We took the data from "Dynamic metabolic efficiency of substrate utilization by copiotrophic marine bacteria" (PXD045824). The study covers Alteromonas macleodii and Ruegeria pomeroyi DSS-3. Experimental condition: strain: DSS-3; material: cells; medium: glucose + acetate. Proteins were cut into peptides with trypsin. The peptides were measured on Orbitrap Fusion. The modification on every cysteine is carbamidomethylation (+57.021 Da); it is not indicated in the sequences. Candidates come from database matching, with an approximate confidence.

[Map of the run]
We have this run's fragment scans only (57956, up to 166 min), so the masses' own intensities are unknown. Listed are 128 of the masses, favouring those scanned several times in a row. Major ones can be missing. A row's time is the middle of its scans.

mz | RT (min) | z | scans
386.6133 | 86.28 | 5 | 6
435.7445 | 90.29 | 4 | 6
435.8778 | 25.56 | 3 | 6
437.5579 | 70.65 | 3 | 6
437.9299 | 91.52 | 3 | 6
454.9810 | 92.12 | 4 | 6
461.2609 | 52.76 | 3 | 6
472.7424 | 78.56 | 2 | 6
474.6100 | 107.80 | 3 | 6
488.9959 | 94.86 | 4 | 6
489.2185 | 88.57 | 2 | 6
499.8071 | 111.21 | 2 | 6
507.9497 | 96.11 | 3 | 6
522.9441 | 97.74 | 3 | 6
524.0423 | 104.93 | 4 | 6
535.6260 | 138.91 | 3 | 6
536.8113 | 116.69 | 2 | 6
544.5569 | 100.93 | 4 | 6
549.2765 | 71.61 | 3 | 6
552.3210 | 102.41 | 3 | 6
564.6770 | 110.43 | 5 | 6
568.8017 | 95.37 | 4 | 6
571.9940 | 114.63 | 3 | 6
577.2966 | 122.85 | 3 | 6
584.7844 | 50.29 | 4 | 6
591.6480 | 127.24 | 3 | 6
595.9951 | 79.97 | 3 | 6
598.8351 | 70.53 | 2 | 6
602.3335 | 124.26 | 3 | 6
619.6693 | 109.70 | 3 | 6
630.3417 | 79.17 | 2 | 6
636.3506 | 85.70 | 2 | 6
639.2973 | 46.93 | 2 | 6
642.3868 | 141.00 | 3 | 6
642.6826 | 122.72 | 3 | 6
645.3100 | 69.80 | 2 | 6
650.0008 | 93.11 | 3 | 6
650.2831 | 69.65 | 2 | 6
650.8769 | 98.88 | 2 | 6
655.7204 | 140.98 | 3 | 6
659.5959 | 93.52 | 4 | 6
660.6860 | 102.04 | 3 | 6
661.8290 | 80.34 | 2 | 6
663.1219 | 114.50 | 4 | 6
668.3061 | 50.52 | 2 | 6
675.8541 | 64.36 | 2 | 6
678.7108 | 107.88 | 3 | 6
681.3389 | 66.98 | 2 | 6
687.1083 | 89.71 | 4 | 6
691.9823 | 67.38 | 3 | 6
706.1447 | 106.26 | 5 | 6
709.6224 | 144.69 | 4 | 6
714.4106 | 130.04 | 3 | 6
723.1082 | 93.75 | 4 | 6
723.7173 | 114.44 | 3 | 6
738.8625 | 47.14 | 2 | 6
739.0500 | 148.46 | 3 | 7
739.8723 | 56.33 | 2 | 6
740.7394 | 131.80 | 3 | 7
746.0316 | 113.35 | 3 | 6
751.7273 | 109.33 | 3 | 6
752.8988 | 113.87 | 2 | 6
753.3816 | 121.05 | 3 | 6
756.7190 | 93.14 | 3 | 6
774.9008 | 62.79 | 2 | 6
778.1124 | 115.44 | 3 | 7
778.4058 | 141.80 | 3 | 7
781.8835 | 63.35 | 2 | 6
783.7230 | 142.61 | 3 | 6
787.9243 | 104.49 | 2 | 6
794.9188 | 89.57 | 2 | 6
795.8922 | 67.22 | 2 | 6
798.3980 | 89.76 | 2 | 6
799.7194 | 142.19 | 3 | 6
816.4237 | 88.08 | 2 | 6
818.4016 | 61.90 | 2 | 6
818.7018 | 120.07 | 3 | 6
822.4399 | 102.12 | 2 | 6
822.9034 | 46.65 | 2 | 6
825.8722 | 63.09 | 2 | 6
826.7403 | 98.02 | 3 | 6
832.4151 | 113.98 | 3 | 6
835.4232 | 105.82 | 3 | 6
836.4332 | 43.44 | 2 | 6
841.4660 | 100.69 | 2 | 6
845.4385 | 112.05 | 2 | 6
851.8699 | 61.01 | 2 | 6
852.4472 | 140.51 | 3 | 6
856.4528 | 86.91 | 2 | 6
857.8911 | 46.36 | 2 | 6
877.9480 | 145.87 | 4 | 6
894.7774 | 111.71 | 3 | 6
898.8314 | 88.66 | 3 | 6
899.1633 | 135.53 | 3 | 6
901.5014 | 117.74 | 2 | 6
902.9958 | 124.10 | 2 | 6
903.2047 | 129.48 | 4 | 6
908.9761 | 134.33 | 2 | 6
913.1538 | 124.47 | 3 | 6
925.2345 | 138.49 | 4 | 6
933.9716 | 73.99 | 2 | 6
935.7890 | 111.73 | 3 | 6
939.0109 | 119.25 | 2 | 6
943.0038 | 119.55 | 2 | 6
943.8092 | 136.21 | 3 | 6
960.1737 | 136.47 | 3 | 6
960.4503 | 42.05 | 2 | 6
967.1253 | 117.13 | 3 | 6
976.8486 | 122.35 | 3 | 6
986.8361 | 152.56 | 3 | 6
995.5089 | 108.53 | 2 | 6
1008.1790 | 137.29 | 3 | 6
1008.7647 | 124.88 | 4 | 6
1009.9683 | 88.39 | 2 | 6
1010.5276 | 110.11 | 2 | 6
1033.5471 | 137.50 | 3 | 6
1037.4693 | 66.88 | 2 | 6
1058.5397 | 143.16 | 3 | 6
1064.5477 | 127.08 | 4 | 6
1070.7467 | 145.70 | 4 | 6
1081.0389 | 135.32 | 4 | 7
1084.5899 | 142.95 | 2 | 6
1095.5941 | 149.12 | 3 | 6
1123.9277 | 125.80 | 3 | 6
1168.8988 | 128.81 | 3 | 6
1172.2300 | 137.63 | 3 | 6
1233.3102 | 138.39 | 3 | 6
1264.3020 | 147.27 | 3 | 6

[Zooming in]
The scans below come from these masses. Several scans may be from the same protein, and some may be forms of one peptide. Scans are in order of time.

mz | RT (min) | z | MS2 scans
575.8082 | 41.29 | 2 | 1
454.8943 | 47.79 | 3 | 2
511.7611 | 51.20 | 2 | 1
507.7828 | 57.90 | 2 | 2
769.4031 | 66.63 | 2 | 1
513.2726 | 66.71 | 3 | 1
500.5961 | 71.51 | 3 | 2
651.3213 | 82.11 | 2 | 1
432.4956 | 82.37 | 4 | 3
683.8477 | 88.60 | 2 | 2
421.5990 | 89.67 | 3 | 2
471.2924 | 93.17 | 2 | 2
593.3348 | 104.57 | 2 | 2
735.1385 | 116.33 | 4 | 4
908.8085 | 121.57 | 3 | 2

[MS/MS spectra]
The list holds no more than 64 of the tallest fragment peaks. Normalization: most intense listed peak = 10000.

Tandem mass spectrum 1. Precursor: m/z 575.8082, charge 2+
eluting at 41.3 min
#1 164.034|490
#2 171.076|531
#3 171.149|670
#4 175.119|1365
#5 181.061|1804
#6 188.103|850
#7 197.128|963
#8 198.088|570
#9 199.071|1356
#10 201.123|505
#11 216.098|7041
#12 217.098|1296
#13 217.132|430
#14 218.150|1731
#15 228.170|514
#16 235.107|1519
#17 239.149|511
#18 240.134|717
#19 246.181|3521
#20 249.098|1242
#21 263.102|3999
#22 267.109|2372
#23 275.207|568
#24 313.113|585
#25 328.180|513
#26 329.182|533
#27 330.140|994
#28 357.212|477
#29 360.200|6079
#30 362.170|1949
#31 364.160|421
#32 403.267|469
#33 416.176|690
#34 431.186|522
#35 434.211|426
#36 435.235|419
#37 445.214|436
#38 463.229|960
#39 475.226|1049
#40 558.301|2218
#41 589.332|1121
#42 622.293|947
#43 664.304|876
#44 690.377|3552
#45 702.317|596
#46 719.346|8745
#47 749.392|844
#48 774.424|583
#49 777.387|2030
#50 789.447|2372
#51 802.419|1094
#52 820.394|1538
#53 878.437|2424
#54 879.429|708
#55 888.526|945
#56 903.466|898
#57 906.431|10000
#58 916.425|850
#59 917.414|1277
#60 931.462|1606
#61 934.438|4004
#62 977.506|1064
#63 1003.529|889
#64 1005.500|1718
Peptide candidates:
1) FDVVTGEQKK, probability 0.99
Explained peaks: y2+ at 275.207 | y3+ at 403.267 | y5+ at 589.332 | y6+ at 690.377 | y7+ at 789.447 | b2+ at 263.102 | b3+ at 362.170 | a2+ at 235.107
Probable co-eluting peptide: SQNTPFDGQR/2 at m/z 575.27, with y1+ at 175.119 | b2+ at 216.098 | b3+ at 330.140 | y3+ at 360.200 | b4+ at 431.186 | y4+ at 475.226 | y5+ at 622.293 | y6+ at 719.346 | y7+ at 820.394 | y8+ at 934.438

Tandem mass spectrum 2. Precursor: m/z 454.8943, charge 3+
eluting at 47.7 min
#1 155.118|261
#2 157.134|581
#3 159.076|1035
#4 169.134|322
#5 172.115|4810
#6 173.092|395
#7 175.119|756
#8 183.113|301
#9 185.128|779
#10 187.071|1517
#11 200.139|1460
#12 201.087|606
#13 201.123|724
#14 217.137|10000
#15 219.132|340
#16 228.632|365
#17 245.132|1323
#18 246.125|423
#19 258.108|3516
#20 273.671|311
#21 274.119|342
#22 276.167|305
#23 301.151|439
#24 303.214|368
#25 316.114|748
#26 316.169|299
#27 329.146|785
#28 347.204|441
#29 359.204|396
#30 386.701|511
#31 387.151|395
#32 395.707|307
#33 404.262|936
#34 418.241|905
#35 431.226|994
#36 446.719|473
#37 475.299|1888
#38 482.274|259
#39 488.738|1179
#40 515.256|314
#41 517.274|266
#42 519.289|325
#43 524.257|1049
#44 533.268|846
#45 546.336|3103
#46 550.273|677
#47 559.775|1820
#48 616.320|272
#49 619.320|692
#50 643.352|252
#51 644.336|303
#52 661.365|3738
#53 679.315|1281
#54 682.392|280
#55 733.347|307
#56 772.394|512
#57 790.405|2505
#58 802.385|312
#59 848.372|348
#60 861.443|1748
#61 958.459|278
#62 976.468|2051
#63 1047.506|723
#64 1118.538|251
Peptide candidates:
1) MIAADAEDAATRK, probability 0.99
Explained peaks: y2+ at 303.214 | y3+ at 404.262 | y4+ at 475.299 | y5+ at 546.336 | y5++ at 273.671 | y6+ at 661.365 | y7+ at 790.405 | y7++ at 395.707 | y8+ at 861.443 | y8++ at 431.226 | y9+ at 976.468 | y9++ at 488.738 | y10+ at 1047.506 | y10++ at 524.257 | y11+ at 1118.538 | y11++ at 559.775 | y12++ at 616.320 | b2+ at 245.132 | b3+ at 316.169 | y6-H2O+ at 643.352 | y6-NH3+ at 644.336 | y7-H2O+ at 772.394 | y7-H2O++ at 386.701 | y9-H2O+ at 958.459 | y10-H2O++ at 515.256 | a2+ at 217.137 | int(IA-CO) at 157.134 | int(AD-CO) at 159.076 | int(AT) at 173.092 | int(IA) at 185.128 | int(AD) at 187.071 | int(AE) at 201.087 | int(AAD) at 258.108 | int(DAE) at 316.114 | int(AADA) at 329.146 | int(ADAE) at 387.151

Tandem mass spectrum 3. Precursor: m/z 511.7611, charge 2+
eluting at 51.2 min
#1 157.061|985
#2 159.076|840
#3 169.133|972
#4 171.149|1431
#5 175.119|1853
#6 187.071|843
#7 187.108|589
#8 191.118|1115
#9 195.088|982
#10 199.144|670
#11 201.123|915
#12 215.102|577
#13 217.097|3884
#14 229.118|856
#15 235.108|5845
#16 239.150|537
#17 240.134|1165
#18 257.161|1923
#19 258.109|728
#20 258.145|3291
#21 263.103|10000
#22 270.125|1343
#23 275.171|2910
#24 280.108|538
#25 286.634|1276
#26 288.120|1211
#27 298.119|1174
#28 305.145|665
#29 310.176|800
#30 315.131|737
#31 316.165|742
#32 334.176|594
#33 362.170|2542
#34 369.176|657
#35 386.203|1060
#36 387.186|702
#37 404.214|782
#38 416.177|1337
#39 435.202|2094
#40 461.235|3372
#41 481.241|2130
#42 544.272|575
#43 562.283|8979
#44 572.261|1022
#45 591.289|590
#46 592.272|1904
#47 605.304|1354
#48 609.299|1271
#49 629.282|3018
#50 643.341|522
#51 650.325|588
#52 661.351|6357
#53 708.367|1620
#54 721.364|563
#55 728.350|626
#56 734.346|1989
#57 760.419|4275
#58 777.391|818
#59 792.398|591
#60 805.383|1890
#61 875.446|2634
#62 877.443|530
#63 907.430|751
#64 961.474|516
Against scan 1, the neutral mass is about 128.09 Da lighter. Shared peaks include that scan's b2+ and b3+. Shifted by that mass: scan 1's y3+ to 275.171 (y2+ here), y7+ to 661.351 (y6+ here).
Peptide candidates:
1) FDVVTGEQK, probability 0.99
Explained peaks: y2+ at 275.171 | y3+ at 404.214 | y6+ at 661.351 | y7+ at 760.419 | y8+ at 875.446 | b2+ at 263.103 | b3+ at 362.170 | b4+ at 461.235 | b5+ at 562.283 | y2-H2O+ at 257.161 | y2-NH3+ at 258.145 | y3-H2O+ at 386.203 | y3-NH3+ at 387.186 | y6-H2O+ at 643.341 | b5-H2O+ at 544.272 | a2+ at 235.108 | a3+ at 334.176 | int(TG) at 159.076 | int(VV-CO) at 171.149 | int(GE) at 187.071 | int(DV-CO) at 187.108 | int(VV) at 199.144 | int(VT) at 201.123 | int(DV) at 215.102 | int(EQ) at 258.109 | int(TGE) at 288.120 | int(GEQ) at 315.131 | int(TGEQ) at 416.177
Probable co-eluting peptide: LGRYDEAVGHMER/3 at m/z 511.58, with y1+ at 175.119 | y3+ at 435.202 | y4+ at 572.261 | b5+ at 605.304 | y5+ at 629.282 | y6+ at 728.350 | b6+ at 734.346 | b7+ at 805.383 | b9+ at 961.474

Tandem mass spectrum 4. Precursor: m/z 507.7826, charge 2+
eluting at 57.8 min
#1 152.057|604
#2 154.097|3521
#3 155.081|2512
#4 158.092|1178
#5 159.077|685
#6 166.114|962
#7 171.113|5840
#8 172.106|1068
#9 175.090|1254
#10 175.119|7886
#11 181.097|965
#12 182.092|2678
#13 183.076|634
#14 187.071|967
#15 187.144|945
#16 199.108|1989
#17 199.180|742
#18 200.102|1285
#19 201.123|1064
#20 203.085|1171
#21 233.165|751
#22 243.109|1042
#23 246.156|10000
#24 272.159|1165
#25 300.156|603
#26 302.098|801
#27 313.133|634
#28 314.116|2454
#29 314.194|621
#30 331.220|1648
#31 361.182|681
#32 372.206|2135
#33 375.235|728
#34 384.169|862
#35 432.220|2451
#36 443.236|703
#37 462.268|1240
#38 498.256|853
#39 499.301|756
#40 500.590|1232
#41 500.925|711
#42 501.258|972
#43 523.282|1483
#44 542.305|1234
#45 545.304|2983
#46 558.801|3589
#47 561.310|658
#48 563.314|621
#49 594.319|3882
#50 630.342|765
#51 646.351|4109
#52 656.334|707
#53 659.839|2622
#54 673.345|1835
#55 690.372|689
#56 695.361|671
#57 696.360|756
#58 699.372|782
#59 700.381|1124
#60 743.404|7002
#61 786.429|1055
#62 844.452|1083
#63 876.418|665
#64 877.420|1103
Peptide candidates:
1) GITPTIADAR, probability 0.99
Explained peaks: y1+ at 175.119 | y2+ at 246.156 | y3+ at 361.182 | y4+ at 432.220 | y5+ at 545.304 | y6+ at 646.351 | y7+ at 743.404 | y7++ at 372.206 | y8+ at 844.452 | b2+ at 171.113 | b3+ at 272.159 | y1-NH3+ at 158.092 | int(AD-CO) at 159.077 | int(TP-H2O) at 181.097 | int(AD) at 187.071 | int(TP) at 199.108 | int(TPT) at 300.156 | int(PTIAD) at 498.256

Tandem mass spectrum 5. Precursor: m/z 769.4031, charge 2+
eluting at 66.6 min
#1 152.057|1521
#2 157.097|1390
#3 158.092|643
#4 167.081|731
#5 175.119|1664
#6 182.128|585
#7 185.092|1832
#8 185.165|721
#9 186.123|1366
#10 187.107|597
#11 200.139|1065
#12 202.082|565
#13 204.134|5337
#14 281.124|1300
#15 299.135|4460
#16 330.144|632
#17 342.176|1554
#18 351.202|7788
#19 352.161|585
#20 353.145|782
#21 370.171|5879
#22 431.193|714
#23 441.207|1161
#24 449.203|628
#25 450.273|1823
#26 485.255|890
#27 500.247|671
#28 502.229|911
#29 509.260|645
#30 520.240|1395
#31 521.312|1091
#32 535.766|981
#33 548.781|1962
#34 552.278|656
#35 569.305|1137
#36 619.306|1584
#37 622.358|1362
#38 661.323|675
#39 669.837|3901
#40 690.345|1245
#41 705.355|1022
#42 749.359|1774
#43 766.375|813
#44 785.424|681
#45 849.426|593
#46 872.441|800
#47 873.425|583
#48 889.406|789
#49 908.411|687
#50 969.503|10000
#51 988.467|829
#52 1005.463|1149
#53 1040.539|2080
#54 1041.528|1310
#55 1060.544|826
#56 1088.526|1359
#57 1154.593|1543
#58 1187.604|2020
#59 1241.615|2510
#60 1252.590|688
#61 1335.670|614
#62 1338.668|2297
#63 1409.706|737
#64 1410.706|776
Peptide candidates:
1) KAPSNAPSYTAVFGK, probability 0.99
Explained peaks: y2+ at 204.134 | y3+ at 351.202 | y4+ at 450.273 | y5+ at 521.312 | y6+ at 622.358 | y7+ at 785.424 | y9+ at 969.503 | y9++ at 485.255 | y10+ at 1040.539 | y11+ at 1154.593 | y12+ at 1241.615 | y13+ at 1338.668 | y13++ at 669.837 | y14+ at 1409.706 | y14++ at 705.355 | b2+ at 200.139 | b6+ at 569.305 | b12+ at 1187.604 | y2-H2O+ at 186.123 | y2-NH3+ at 187.107 | y13-NH3++ at 661.323 | b2-H2O+ at 182.128 | b6-NH3+ at 552.278 | b10-H2O++ at 500.247 | b11-H2O++ at 535.766 | int(PS-CO) at 157.097 | int(PS-H2O) at 167.081 | int(PS) at 185.092 | int(SN) at 202.082 | int(PSN-H2O) at 281.124 | int(PSN) at 299.135 | int(APSN) at 370.171 | int(PSYT) at 449.203 | int(PSYTA) at 520.240 | int(PSYTAV) at 619.306 | y14+ 13C at 1410.706

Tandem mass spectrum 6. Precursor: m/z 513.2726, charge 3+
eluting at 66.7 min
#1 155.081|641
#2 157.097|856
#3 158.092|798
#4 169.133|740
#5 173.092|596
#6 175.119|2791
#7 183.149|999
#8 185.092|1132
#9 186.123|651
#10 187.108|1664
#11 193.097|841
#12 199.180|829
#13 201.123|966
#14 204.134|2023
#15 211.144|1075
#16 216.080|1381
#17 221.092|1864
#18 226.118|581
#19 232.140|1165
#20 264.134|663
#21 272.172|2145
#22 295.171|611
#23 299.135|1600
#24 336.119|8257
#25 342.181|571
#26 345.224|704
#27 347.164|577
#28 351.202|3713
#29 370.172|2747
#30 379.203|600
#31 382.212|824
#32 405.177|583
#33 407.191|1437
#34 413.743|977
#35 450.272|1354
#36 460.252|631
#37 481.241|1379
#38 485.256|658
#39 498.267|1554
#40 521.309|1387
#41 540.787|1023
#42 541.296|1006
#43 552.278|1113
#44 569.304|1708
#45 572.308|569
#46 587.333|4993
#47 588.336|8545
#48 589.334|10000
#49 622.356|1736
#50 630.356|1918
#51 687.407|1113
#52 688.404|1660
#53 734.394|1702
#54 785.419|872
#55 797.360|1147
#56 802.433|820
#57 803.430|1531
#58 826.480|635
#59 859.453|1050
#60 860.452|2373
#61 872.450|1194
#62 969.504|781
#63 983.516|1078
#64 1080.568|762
The same neutral mass as scan 5, at another charge and at about the same time. The peaks in common include scan 5's y2+, y3+, y4+, y5+, y6+, y7+, y9+ and y9++.
Peptide candidates:
1) KAPSNAPSYTAVFGK, probability 0.99
Explained peaks: y2+ at 204.134 | y3+ at 351.202 | y4+ at 450.272 | y5+ at 521.309 | y6+ at 622.356 | y7+ at 785.419 | y8+ at 872.450 | y9+ at 969.504 | y9++ at 485.256 | b5+ at 498.267 | b6+ at 569.304 | y2-H2O+ at 186.123 | y2-NH3+ at 187.108 | b5-NH3+ at 481.241 | b6-NH3+ at 552.278 | int(PSN) at 299.135 | int(APSN) at 370.172

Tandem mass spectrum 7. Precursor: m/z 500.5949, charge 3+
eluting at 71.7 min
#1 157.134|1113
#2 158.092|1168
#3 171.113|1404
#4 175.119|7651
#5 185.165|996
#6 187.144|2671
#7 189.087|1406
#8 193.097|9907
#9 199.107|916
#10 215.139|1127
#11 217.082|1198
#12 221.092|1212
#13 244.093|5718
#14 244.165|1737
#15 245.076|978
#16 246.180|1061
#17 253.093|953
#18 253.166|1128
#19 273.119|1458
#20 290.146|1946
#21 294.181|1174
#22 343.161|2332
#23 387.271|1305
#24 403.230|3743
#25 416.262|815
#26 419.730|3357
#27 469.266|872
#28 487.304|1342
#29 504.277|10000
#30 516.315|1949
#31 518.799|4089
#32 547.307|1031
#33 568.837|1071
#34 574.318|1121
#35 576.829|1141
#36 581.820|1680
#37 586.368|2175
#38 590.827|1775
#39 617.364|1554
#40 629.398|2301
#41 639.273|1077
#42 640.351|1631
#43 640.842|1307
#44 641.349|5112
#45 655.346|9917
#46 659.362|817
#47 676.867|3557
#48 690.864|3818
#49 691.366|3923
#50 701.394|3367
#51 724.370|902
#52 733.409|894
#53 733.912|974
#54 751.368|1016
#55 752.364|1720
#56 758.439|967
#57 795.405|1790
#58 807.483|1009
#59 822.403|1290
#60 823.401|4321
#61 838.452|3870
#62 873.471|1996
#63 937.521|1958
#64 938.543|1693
Peptide candidates:
1) GYDQVVHDVAIQR, probability 0.90
Explained peaks: y1+ at 175.119 | y3+ at 416.262 | y4+ at 487.304 | y5+ at 586.368 | y6+ at 701.394 | y7+ at 838.452 | y7++ at 419.730 | y8+ at 937.521 | y8++ at 469.266 | y9++ at 518.799 | b2+ at 221.092 | y1-NH3+ at 158.092 | y10-NH3++ at 574.318 | a2+ at 193.097 | int(DQV) at 343.161

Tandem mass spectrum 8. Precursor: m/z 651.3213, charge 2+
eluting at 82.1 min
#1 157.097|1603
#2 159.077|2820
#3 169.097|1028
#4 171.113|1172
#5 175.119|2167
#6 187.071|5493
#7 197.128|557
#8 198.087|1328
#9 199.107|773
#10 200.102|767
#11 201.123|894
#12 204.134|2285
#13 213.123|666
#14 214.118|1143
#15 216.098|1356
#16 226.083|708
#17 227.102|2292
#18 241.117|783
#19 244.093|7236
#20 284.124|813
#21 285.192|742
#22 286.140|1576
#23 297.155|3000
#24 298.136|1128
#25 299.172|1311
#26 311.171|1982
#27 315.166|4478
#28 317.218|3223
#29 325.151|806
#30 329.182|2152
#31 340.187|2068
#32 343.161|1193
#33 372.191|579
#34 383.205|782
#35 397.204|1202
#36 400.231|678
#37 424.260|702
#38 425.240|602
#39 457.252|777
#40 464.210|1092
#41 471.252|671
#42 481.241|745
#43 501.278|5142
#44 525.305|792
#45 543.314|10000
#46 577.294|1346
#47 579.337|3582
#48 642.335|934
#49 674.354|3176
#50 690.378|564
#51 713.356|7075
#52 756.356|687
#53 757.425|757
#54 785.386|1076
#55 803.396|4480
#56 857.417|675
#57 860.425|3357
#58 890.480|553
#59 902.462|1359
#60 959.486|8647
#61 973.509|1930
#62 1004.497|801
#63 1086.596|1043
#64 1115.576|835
Peptide candidates:
1) GEGVGVEMPELGK, probability 0.99
Explained peaks: y2+ at 204.134 | y3+ at 317.218 | y5+ at 543.314 | y6+ at 674.354 | y7+ at 803.396 | y8+ at 902.462 | y9+ at 959.486 | y11+ at 1115.576 | b2+ at 187.071 | b3+ at 244.093 | b4+ at 343.161 | y5-H2O+ at 525.305 | y7-H2O+ at 785.386 | b3-H2O+ at 226.083 | b4-H2O+ at 325.151 | b6-H2O+ at 481.241 | a2+ at 159.077 | a3+ at 216.098 | a4+ at 315.166 | int(GV) at 157.097 | int(LG) at 171.113 | int(PE-CO) at 199.107 | int(GVG) at 214.118 | int(PE) at 227.102 | int(EGV) at 286.140 | int(PEL) at 340.187
Probable co-eluting peptide: TREILGSVSSNDILSSDR/3 at m/z 650.34, with y1+ at 175.119 | y4+ at 464.210 | y5+ at 577.294 | y6+ at 690.378 | b7+ at 757.425

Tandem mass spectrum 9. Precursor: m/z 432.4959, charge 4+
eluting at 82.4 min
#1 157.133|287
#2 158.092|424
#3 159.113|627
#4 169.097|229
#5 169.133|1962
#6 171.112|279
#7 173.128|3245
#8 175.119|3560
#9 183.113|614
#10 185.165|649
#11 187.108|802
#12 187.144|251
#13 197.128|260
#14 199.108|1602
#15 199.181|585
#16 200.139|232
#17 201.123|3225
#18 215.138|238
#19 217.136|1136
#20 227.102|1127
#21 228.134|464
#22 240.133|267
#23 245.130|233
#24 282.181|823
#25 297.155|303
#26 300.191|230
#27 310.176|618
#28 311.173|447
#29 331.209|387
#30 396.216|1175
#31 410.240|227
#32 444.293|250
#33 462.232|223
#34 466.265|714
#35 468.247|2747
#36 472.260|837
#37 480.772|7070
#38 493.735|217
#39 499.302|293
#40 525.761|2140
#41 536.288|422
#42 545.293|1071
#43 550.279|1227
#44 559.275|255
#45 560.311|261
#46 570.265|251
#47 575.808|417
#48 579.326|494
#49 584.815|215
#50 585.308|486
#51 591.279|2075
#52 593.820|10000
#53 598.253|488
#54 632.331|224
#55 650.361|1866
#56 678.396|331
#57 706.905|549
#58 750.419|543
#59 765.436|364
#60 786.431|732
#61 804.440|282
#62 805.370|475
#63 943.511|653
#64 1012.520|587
Peptide candidates:
1) GAVSLLPEPFREGAKR, probability 0.99
Explained peaks: y1+ at 175.119 | y5+ at 560.311 | y8++ at 480.772 | y9++ at 545.293 | y10++ at 593.820 | y10+++ at 396.216 | y11++ at 650.361 | y12++ at 706.905 | y13++ at 750.419 | b3+ at 228.134 | y1-NH3+ at 158.092 | y8-NH3+ at 943.511 | y8-NH3++ at 472.260 | y9-H2O++ at 536.288 | y10-H2O++ at 584.815 | y10-NH3++ at 585.308 | b4-H2O+ at 297.155 | b5-H2O+ at 410.240 | a3+ at 200.139 | int(VS-CO) at 159.113 | int(VS-H2O) at 169.097 | int(AV) at 171.112 | int(SL-CO) at 173.128 | int(SL-H2O) at 183.113 | int(VS) at 187.108 | int(PE-CO) at 199.108 | int(SL) at 201.123 | int(PE) at 227.102 | int(PF) at 245.130 | int(VSL-H2O) at 282.181 | int(VSL) at 300.191

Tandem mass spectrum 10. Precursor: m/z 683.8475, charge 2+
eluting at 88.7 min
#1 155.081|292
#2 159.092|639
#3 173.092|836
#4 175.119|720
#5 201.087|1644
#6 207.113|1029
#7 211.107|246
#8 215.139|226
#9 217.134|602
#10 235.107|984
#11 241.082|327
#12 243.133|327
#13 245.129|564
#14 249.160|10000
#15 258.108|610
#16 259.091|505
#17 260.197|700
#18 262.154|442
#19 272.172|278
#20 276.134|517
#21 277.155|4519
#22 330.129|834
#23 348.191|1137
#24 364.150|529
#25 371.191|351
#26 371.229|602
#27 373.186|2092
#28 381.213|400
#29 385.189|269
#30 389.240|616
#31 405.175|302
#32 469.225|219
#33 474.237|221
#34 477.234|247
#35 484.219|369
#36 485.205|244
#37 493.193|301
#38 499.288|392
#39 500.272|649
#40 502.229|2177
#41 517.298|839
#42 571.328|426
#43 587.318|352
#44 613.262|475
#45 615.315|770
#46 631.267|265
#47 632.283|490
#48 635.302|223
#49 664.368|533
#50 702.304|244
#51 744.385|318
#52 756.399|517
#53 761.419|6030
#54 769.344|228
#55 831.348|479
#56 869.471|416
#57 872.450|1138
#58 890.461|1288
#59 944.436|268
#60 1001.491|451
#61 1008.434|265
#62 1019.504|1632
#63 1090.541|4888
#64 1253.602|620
Peptide candidates:
1) LYAEEPFQELK, probability 0.99
Explained peaks: y2+ at 260.197 | y3+ at 389.240 | y4+ at 517.298 | y5+ at 664.368 | y6+ at 761.419 | y6++ at 381.213 | y7+ at 890.461 | y8+ at 1019.504 | y9+ at 1090.541 | y10+ at 1253.602 | b2+ at 277.155 | b3+ at 348.191 | b4+ at 477.234 | y3-H2O+ at 371.229 | y4-H2O+ at 499.288 | y4-NH3+ at 500.272 | y6-NH3+ at 744.385 | y7-H2O+ at 872.450 | y8-H2O+ at 1001.491 | a2+ at 249.160 | int(AE-CO) at 173.092 | int(AE) at 201.087 | int(YA-CO) at 207.113 | int(EL-CO) at 215.139 | int(PF-CO) at 217.134 | int(YA) at 235.107 | int(EE-H2O) at 241.082 | int(EL) at 243.133 | int(PF) at 245.129 | int(QE) at 258.108 | int(EE) at 259.091 | int(FQ) at 276.134 | int(AEE) at 330.129 | int(YAE) at 364.150 | int(QEL) at 371.191 | int(PFQ) at 373.186 | int(FQE) at 405.175 | int(YAEE) at 493.193 | int(EPFQ) at 502.229 | int(PFQEL) at 615.315

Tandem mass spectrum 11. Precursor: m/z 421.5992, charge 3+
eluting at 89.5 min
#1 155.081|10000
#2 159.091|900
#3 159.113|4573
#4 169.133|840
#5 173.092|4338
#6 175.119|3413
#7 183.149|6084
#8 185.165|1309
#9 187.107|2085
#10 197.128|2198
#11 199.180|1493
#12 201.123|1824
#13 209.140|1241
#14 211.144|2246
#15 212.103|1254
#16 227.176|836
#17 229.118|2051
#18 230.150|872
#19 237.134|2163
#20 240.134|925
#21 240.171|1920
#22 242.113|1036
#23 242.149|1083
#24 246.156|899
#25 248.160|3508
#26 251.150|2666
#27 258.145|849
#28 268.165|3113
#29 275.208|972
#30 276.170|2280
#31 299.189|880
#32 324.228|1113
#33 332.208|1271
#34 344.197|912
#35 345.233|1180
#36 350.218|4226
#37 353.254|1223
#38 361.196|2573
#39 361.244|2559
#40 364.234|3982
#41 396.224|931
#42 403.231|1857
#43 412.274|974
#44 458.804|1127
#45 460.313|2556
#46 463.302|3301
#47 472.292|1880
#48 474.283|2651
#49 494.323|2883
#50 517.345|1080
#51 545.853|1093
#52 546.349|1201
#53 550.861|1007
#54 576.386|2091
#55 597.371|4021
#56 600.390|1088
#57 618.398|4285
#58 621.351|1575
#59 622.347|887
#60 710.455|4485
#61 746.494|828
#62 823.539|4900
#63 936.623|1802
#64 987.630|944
Peptide candidates:
1) ATGPILLHVLTK, probability 0.99
Explained peaks: y2+ at 248.160 | y3+ at 361.244 | y4+ at 460.313 | y5+ at 597.371 | y5++ at 299.189 | y6+ at 710.455 | y7+ at 823.539 | y7++ at 412.274 | y8+ at 936.623 | y9++ at 517.345 | y9+++ at 345.233 | y10++ at 545.853 | b2+ at 173.092 | y2-H2O+ at 230.150 | b2-H2O+ at 155.081 | b3-H2O+ at 212.103 | int(GPI) at 268.165 | int(PIL) at 324.228 | int(LHV) at 350.218 | int(LLH) at 364.234 | int(LLHV) at 463.302

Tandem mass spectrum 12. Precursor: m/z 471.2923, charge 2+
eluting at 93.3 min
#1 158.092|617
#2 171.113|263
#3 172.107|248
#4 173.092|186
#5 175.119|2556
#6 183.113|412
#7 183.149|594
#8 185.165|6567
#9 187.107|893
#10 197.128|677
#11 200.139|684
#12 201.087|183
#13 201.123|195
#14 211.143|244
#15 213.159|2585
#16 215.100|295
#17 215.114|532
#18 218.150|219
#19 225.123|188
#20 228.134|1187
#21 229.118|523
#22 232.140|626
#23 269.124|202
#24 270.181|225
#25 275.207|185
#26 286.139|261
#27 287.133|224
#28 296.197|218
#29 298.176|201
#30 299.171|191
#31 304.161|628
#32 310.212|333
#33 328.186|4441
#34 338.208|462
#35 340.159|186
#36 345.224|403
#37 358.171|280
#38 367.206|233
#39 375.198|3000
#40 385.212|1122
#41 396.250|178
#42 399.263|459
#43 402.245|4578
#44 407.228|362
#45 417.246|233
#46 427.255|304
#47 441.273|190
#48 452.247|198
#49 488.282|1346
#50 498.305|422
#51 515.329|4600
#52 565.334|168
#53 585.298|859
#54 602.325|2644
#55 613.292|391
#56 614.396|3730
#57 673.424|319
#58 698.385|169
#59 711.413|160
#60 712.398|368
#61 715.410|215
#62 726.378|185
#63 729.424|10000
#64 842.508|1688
Peptide candidates:
1) VLDVLGIGR, probability 0.99
Explained peaks: y1+ at 175.119 | y2+ at 232.140 | y3+ at 345.224 | y4+ at 402.245 | y5+ at 515.329 | y6+ at 614.396 | y7+ at 729.424 | y8+ at 842.508 | b2+ at 213.159 | b3+ at 328.186 | b4+ at 427.255 | y1-NH3+ at 158.092 | y2-NH3+ at 215.114 | y5-NH3+ at 498.305 | y7-H2O+ at 711.413 | y7-NH3+ at 712.398 | a2+ at 185.165 | a4+ at 399.263 | int(LG) at 171.113 | int(DV-CO) at 187.107 | int(LD-CO) at 201.123 | int(DV) at 215.100 | int(GIG) at 228.134 | int(LD) at 229.118 | int(VLG) at 270.181 | int(LDVL) at 441.273

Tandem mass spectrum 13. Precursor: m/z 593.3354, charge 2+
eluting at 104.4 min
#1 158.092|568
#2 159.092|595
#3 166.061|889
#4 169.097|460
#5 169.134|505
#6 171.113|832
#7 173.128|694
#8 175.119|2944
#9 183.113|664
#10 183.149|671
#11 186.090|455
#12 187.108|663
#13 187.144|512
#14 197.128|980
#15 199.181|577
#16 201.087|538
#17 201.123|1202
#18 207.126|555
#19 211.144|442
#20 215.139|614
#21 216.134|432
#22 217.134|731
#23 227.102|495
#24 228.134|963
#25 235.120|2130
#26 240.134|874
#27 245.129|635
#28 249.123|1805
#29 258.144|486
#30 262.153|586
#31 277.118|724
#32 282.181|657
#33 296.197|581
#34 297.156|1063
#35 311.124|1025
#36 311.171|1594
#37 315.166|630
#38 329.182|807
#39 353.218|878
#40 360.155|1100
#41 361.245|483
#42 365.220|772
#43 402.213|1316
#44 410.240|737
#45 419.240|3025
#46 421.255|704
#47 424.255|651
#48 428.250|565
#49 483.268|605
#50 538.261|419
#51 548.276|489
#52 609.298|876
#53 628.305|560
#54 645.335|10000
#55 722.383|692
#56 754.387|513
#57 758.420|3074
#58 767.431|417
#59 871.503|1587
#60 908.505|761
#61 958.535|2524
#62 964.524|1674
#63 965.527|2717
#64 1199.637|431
Peptide candidates:
1) GAVSLLPEPFR, probability 0.99
Explained peaks: y1+ at 175.119 | y3+ at 419.240 | y5+ at 645.335 | y6+ at 758.420 | y7+ at 871.503 | y8+ at 958.535 | b3+ at 228.134 | b4+ at 315.166 | b5+ at 428.250 | b8+ at 767.431 | y1-NH3+ at 158.092 | y3-NH3+ at 402.213 | y5-NH3+ at 628.305 | b4-H2O+ at 297.156 | b5-H2O+ at 410.240 | int(VS-H2O) at 169.097 | int(AV) at 171.113 | int(SL-CO) at 173.128 | int(SL-H2O) at 183.113 | int(LP-CO) at 183.149 | int(VS) at 187.108 | int(SL) at 201.123 | int(LP) at 211.144 | int(PF-CO) at 217.134 | int(PE) at 227.102 | int(AVS-H2O) at 240.134 | int(PF) at 245.129 | int(AVS) at 258.144

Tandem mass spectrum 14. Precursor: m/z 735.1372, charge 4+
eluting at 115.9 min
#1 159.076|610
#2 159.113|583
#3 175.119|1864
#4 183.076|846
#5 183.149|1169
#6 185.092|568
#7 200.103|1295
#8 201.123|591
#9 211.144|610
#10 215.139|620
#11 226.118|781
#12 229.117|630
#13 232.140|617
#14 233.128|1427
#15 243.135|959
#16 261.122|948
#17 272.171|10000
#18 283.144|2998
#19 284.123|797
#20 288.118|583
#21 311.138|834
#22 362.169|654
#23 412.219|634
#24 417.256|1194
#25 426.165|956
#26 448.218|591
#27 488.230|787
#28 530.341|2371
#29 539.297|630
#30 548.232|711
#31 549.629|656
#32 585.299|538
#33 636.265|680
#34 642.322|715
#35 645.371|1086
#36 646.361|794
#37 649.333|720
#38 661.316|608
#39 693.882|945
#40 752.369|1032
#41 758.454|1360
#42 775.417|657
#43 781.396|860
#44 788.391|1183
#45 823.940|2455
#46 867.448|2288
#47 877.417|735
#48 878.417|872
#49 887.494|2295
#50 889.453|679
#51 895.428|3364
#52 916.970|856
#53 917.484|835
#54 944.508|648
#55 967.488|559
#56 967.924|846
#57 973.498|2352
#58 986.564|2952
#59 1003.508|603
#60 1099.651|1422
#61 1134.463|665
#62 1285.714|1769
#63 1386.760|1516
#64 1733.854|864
Peptide candidates:
1) FYDLNKNPIVSPYTGEIVELDLGKGR, probability 0.99
Explained peaks: y1+ at 175.119 | y2+ at 232.140 | y4+ at 417.256 | y5+ at 530.341 | y6+ at 645.371 | y7+ at 758.454 | y8+ at 887.494 | y9+ at 986.564 | y10+ at 1099.651 | y12+ at 1285.714 | y13+ at 1386.760 | y13++ at 693.882 | y14++ at 775.417 | y15++ at 823.940 | y15+++ at 549.629 | y16++ at 867.448 | b2+ at 311.138 | b3+ at 426.165 | b6+ at 781.396 | b7+ at 895.428 | b7++ at 448.218 | b5-NH3+ at 636.265 | b7-H2O+ at 877.417 | b8-NH3++ at 488.230 | b17-H2O++ at 967.488 | a2+ at 283.144 | int(TG) at 159.076 | int(PI-CO) at 183.149 | int(SP) at 185.092 | int(DL-CO) at 201.123 | int(PI) at 211.144 | int(EI-CO) at 215.139 | int(DL) at 229.117 | int(PY-CO) at 233.128 | int(EI) at 243.135 | int(PY) at 261.122 | int(TGE) at 288.118 | int(PYT) at 362.169 | int(PYTGE) at 548.232 | int(PYTGEI) at 661.316

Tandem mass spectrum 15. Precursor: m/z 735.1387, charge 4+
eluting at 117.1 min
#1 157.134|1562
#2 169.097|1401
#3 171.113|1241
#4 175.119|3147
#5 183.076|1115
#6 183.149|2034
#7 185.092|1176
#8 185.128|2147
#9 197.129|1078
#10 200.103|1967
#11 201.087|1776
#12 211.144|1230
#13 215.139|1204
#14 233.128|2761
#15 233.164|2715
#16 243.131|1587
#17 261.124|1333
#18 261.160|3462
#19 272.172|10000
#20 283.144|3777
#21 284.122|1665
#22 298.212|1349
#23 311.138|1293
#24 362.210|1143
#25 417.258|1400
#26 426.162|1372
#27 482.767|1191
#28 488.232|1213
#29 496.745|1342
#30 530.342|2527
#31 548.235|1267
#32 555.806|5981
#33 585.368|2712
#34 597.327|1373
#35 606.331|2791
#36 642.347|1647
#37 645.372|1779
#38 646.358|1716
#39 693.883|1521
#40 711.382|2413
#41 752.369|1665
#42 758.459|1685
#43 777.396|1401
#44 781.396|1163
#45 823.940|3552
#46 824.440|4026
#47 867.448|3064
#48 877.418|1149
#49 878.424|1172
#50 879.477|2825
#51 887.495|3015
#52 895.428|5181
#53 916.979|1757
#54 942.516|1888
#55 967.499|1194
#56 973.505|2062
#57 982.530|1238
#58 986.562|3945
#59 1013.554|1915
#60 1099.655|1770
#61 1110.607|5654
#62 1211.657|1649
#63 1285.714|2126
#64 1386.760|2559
The same precursor as scan 14. Shared peaks include scan 14's y8+, y9+, y10+, y12+, y13+, y13++, y15++ and y16++.
Peptide candidates:
1) FYDLNKNPIVSPYTGEIVELDLGKGR, probability 0.99
Explained peaks: y1+ at 175.119 | y4+ at 417.258 | y5+ at 530.342 | y6+ at 645.372 | y7+ at 758.459 | y8+ at 887.495 | y9+ at 986.562 | y10+ at 1099.655 | y12+ at 1285.714 | y13+ at 1386.760 | y13++ at 693.883 | y15++ at 823.940 | y16++ at 867.448 | y17++ at 916.979 | b2+ at 311.138 | b3+ at 426.162 | b6+ at 781.396 | b7+ at 895.428 | b8++ at 496.745 | y11-NH3+ at 1211.657 | y11-NH3++ at 606.331 | y19-NH3++ at 1013.554 | b7-H2O+ at 877.418 | b8-NH3++ at 488.232 | b17-H2O++ at 967.499 | a2+ at 283.144 | int(LG) at 171.113 | int(PI-CO) at 183.149 | int(SP) at 185.092 | int(PI) at 211.144 | int(PY-CO) at 233.128 | int(PY) at 261.124 | int(PYTGE) at 548.235 | y15++ 13C at 824.440 | b7-H2O+ 13C at 878.424

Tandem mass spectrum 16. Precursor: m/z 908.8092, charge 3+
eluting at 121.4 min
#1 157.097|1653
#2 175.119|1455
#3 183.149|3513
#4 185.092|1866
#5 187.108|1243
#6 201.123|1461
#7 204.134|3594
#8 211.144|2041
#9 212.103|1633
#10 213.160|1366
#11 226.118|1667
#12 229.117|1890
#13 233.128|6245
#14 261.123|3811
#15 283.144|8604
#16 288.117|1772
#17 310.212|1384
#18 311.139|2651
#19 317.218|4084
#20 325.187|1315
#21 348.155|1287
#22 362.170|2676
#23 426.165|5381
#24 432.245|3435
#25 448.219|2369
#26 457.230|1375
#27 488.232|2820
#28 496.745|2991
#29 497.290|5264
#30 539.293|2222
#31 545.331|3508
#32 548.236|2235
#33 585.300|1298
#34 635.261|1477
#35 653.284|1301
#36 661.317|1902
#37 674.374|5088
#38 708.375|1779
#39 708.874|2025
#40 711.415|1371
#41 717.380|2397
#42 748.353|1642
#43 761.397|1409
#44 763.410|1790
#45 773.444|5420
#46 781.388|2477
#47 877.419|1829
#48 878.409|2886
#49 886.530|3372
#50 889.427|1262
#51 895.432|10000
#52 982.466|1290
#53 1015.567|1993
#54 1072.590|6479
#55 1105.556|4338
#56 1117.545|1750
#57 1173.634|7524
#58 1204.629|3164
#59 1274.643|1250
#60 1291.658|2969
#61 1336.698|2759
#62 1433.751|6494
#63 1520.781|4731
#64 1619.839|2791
Against scan 14, this peptide measures about 213.11 Da lighter. The peaks in common include that scan's b2+, b3+, b6+, b7+ and b7++. Moved by the same mass: scan 14's y7+ to 545.331 (y5+ here), y8+ to 674.374 (y6+ here), y9+ to 773.444 (y7+ here), y10+ to 886.530 (y8+ here), y12+ to 1072.590 (y10+ here).
Peptide candidates:
1) FYDLNKNPIVSPYTGEIVELDLGK, probability 0.99
Explained peaks: y2+ at 204.134 | y3+ at 317.218 | y4+ at 432.245 | y5+ at 545.331 | y6+ at 674.374 | y7+ at 773.444 | y8+ at 886.530 | y9+ at 1015.567 | y10+ at 1072.590 | y11+ at 1173.634 | y12+ at 1336.698 | y13+ at 1433.751 | y13++ at 717.380 | y14+ at 1520.781 | y15+ at 1619.839 | b2+ at 311.139 | b3+ at 426.165 | b6+ at 781.388 | b7+ at 895.432 | b7++ at 448.219 | b8++ at 496.745 | b10+ at 1204.629 | b11+ at 1291.658 | y2-NH3+ at 187.108 | y13-H2O++ at 708.375 | b7-H2O+ at 877.419 | b7-NH3+ at 878.409 | b8-NH3++ at 488.232 | b11-NH3+ at 1274.643 | a2+ at 283.144 | int(SP-CO) at 157.097 | int(PI-CO) at 183.149 | int(SP) at 185.092 | int(DL-CO) at 201.123 | int(PI) at 211.144 | int(NP) at 212.103 | int(IV) at 213.160 | int(DL) at 229.117 | int(PY-CO) at 233.128 | int(PY) at 261.123 | int(TGE) at 288.117 | int(PIV) at 310.212 | int(NPI) at 325.187 | int(SPY) at 348.155 | int(PYT) at 362.170 | int(VELD) at 457.230 | int(PYTGE) at 548.236 | int(PYTGEI) at 661.317 | y13-H2O++ 13C at 708.874

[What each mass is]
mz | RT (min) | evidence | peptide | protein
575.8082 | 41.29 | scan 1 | FDVVTGEQKK | dxs
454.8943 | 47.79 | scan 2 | MIAADAEDAATRK | TIGR02300 family protein (Q5LME0)
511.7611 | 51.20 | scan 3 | FDVVTGEQK | dxs
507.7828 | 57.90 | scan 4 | GITPTIADAR | dxs
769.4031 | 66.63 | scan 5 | KAPSNAPSYTAVFGK | dxs
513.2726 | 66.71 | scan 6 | KAPSNAPSYTAVFGK | dxs
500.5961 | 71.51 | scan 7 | GYDQVVHDVAIQR | dxs
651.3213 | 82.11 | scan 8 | GEGVGVEMPELGK | dxs
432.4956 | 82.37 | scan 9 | GAVSLLPEPFREGAKR | dxs
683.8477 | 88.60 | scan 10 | LYAEEPFQELK | dxs
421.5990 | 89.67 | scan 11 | ATGPILLHVLTK | dxs
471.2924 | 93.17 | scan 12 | VLDVLGIGR | dxs
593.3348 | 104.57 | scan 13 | GAVSLLPEPFR | dxs
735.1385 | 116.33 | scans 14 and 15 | FYDLNKNPIVSPYTGEIVELDLGKGR | TIGR02300 family protein (Q5LME0)
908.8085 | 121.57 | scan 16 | FYDLNKNPIVSPYTGEIVELDLGK | TIGR02300 family protein (Q5LME0)

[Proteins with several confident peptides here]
- Scans 1, 3, 4, 5, 6, 7, 8, 9, 10, 11, 12 and 13: 11 peptides of 1-deoxy-D-xylulose-5-phosphate synthase (dxs, Q5LX42). These scans cover residues 202-212, 217-232, 277-288, 309-332, 404-416, 484-496, 535-544 and 628-636 of its 642 residues.
- Scans 2, 14, 15 and 16: 3 peptides of TIGR02300 family protein (SPO3623, Q5LME0). These scans cover residues 19-57 of its 108 residues.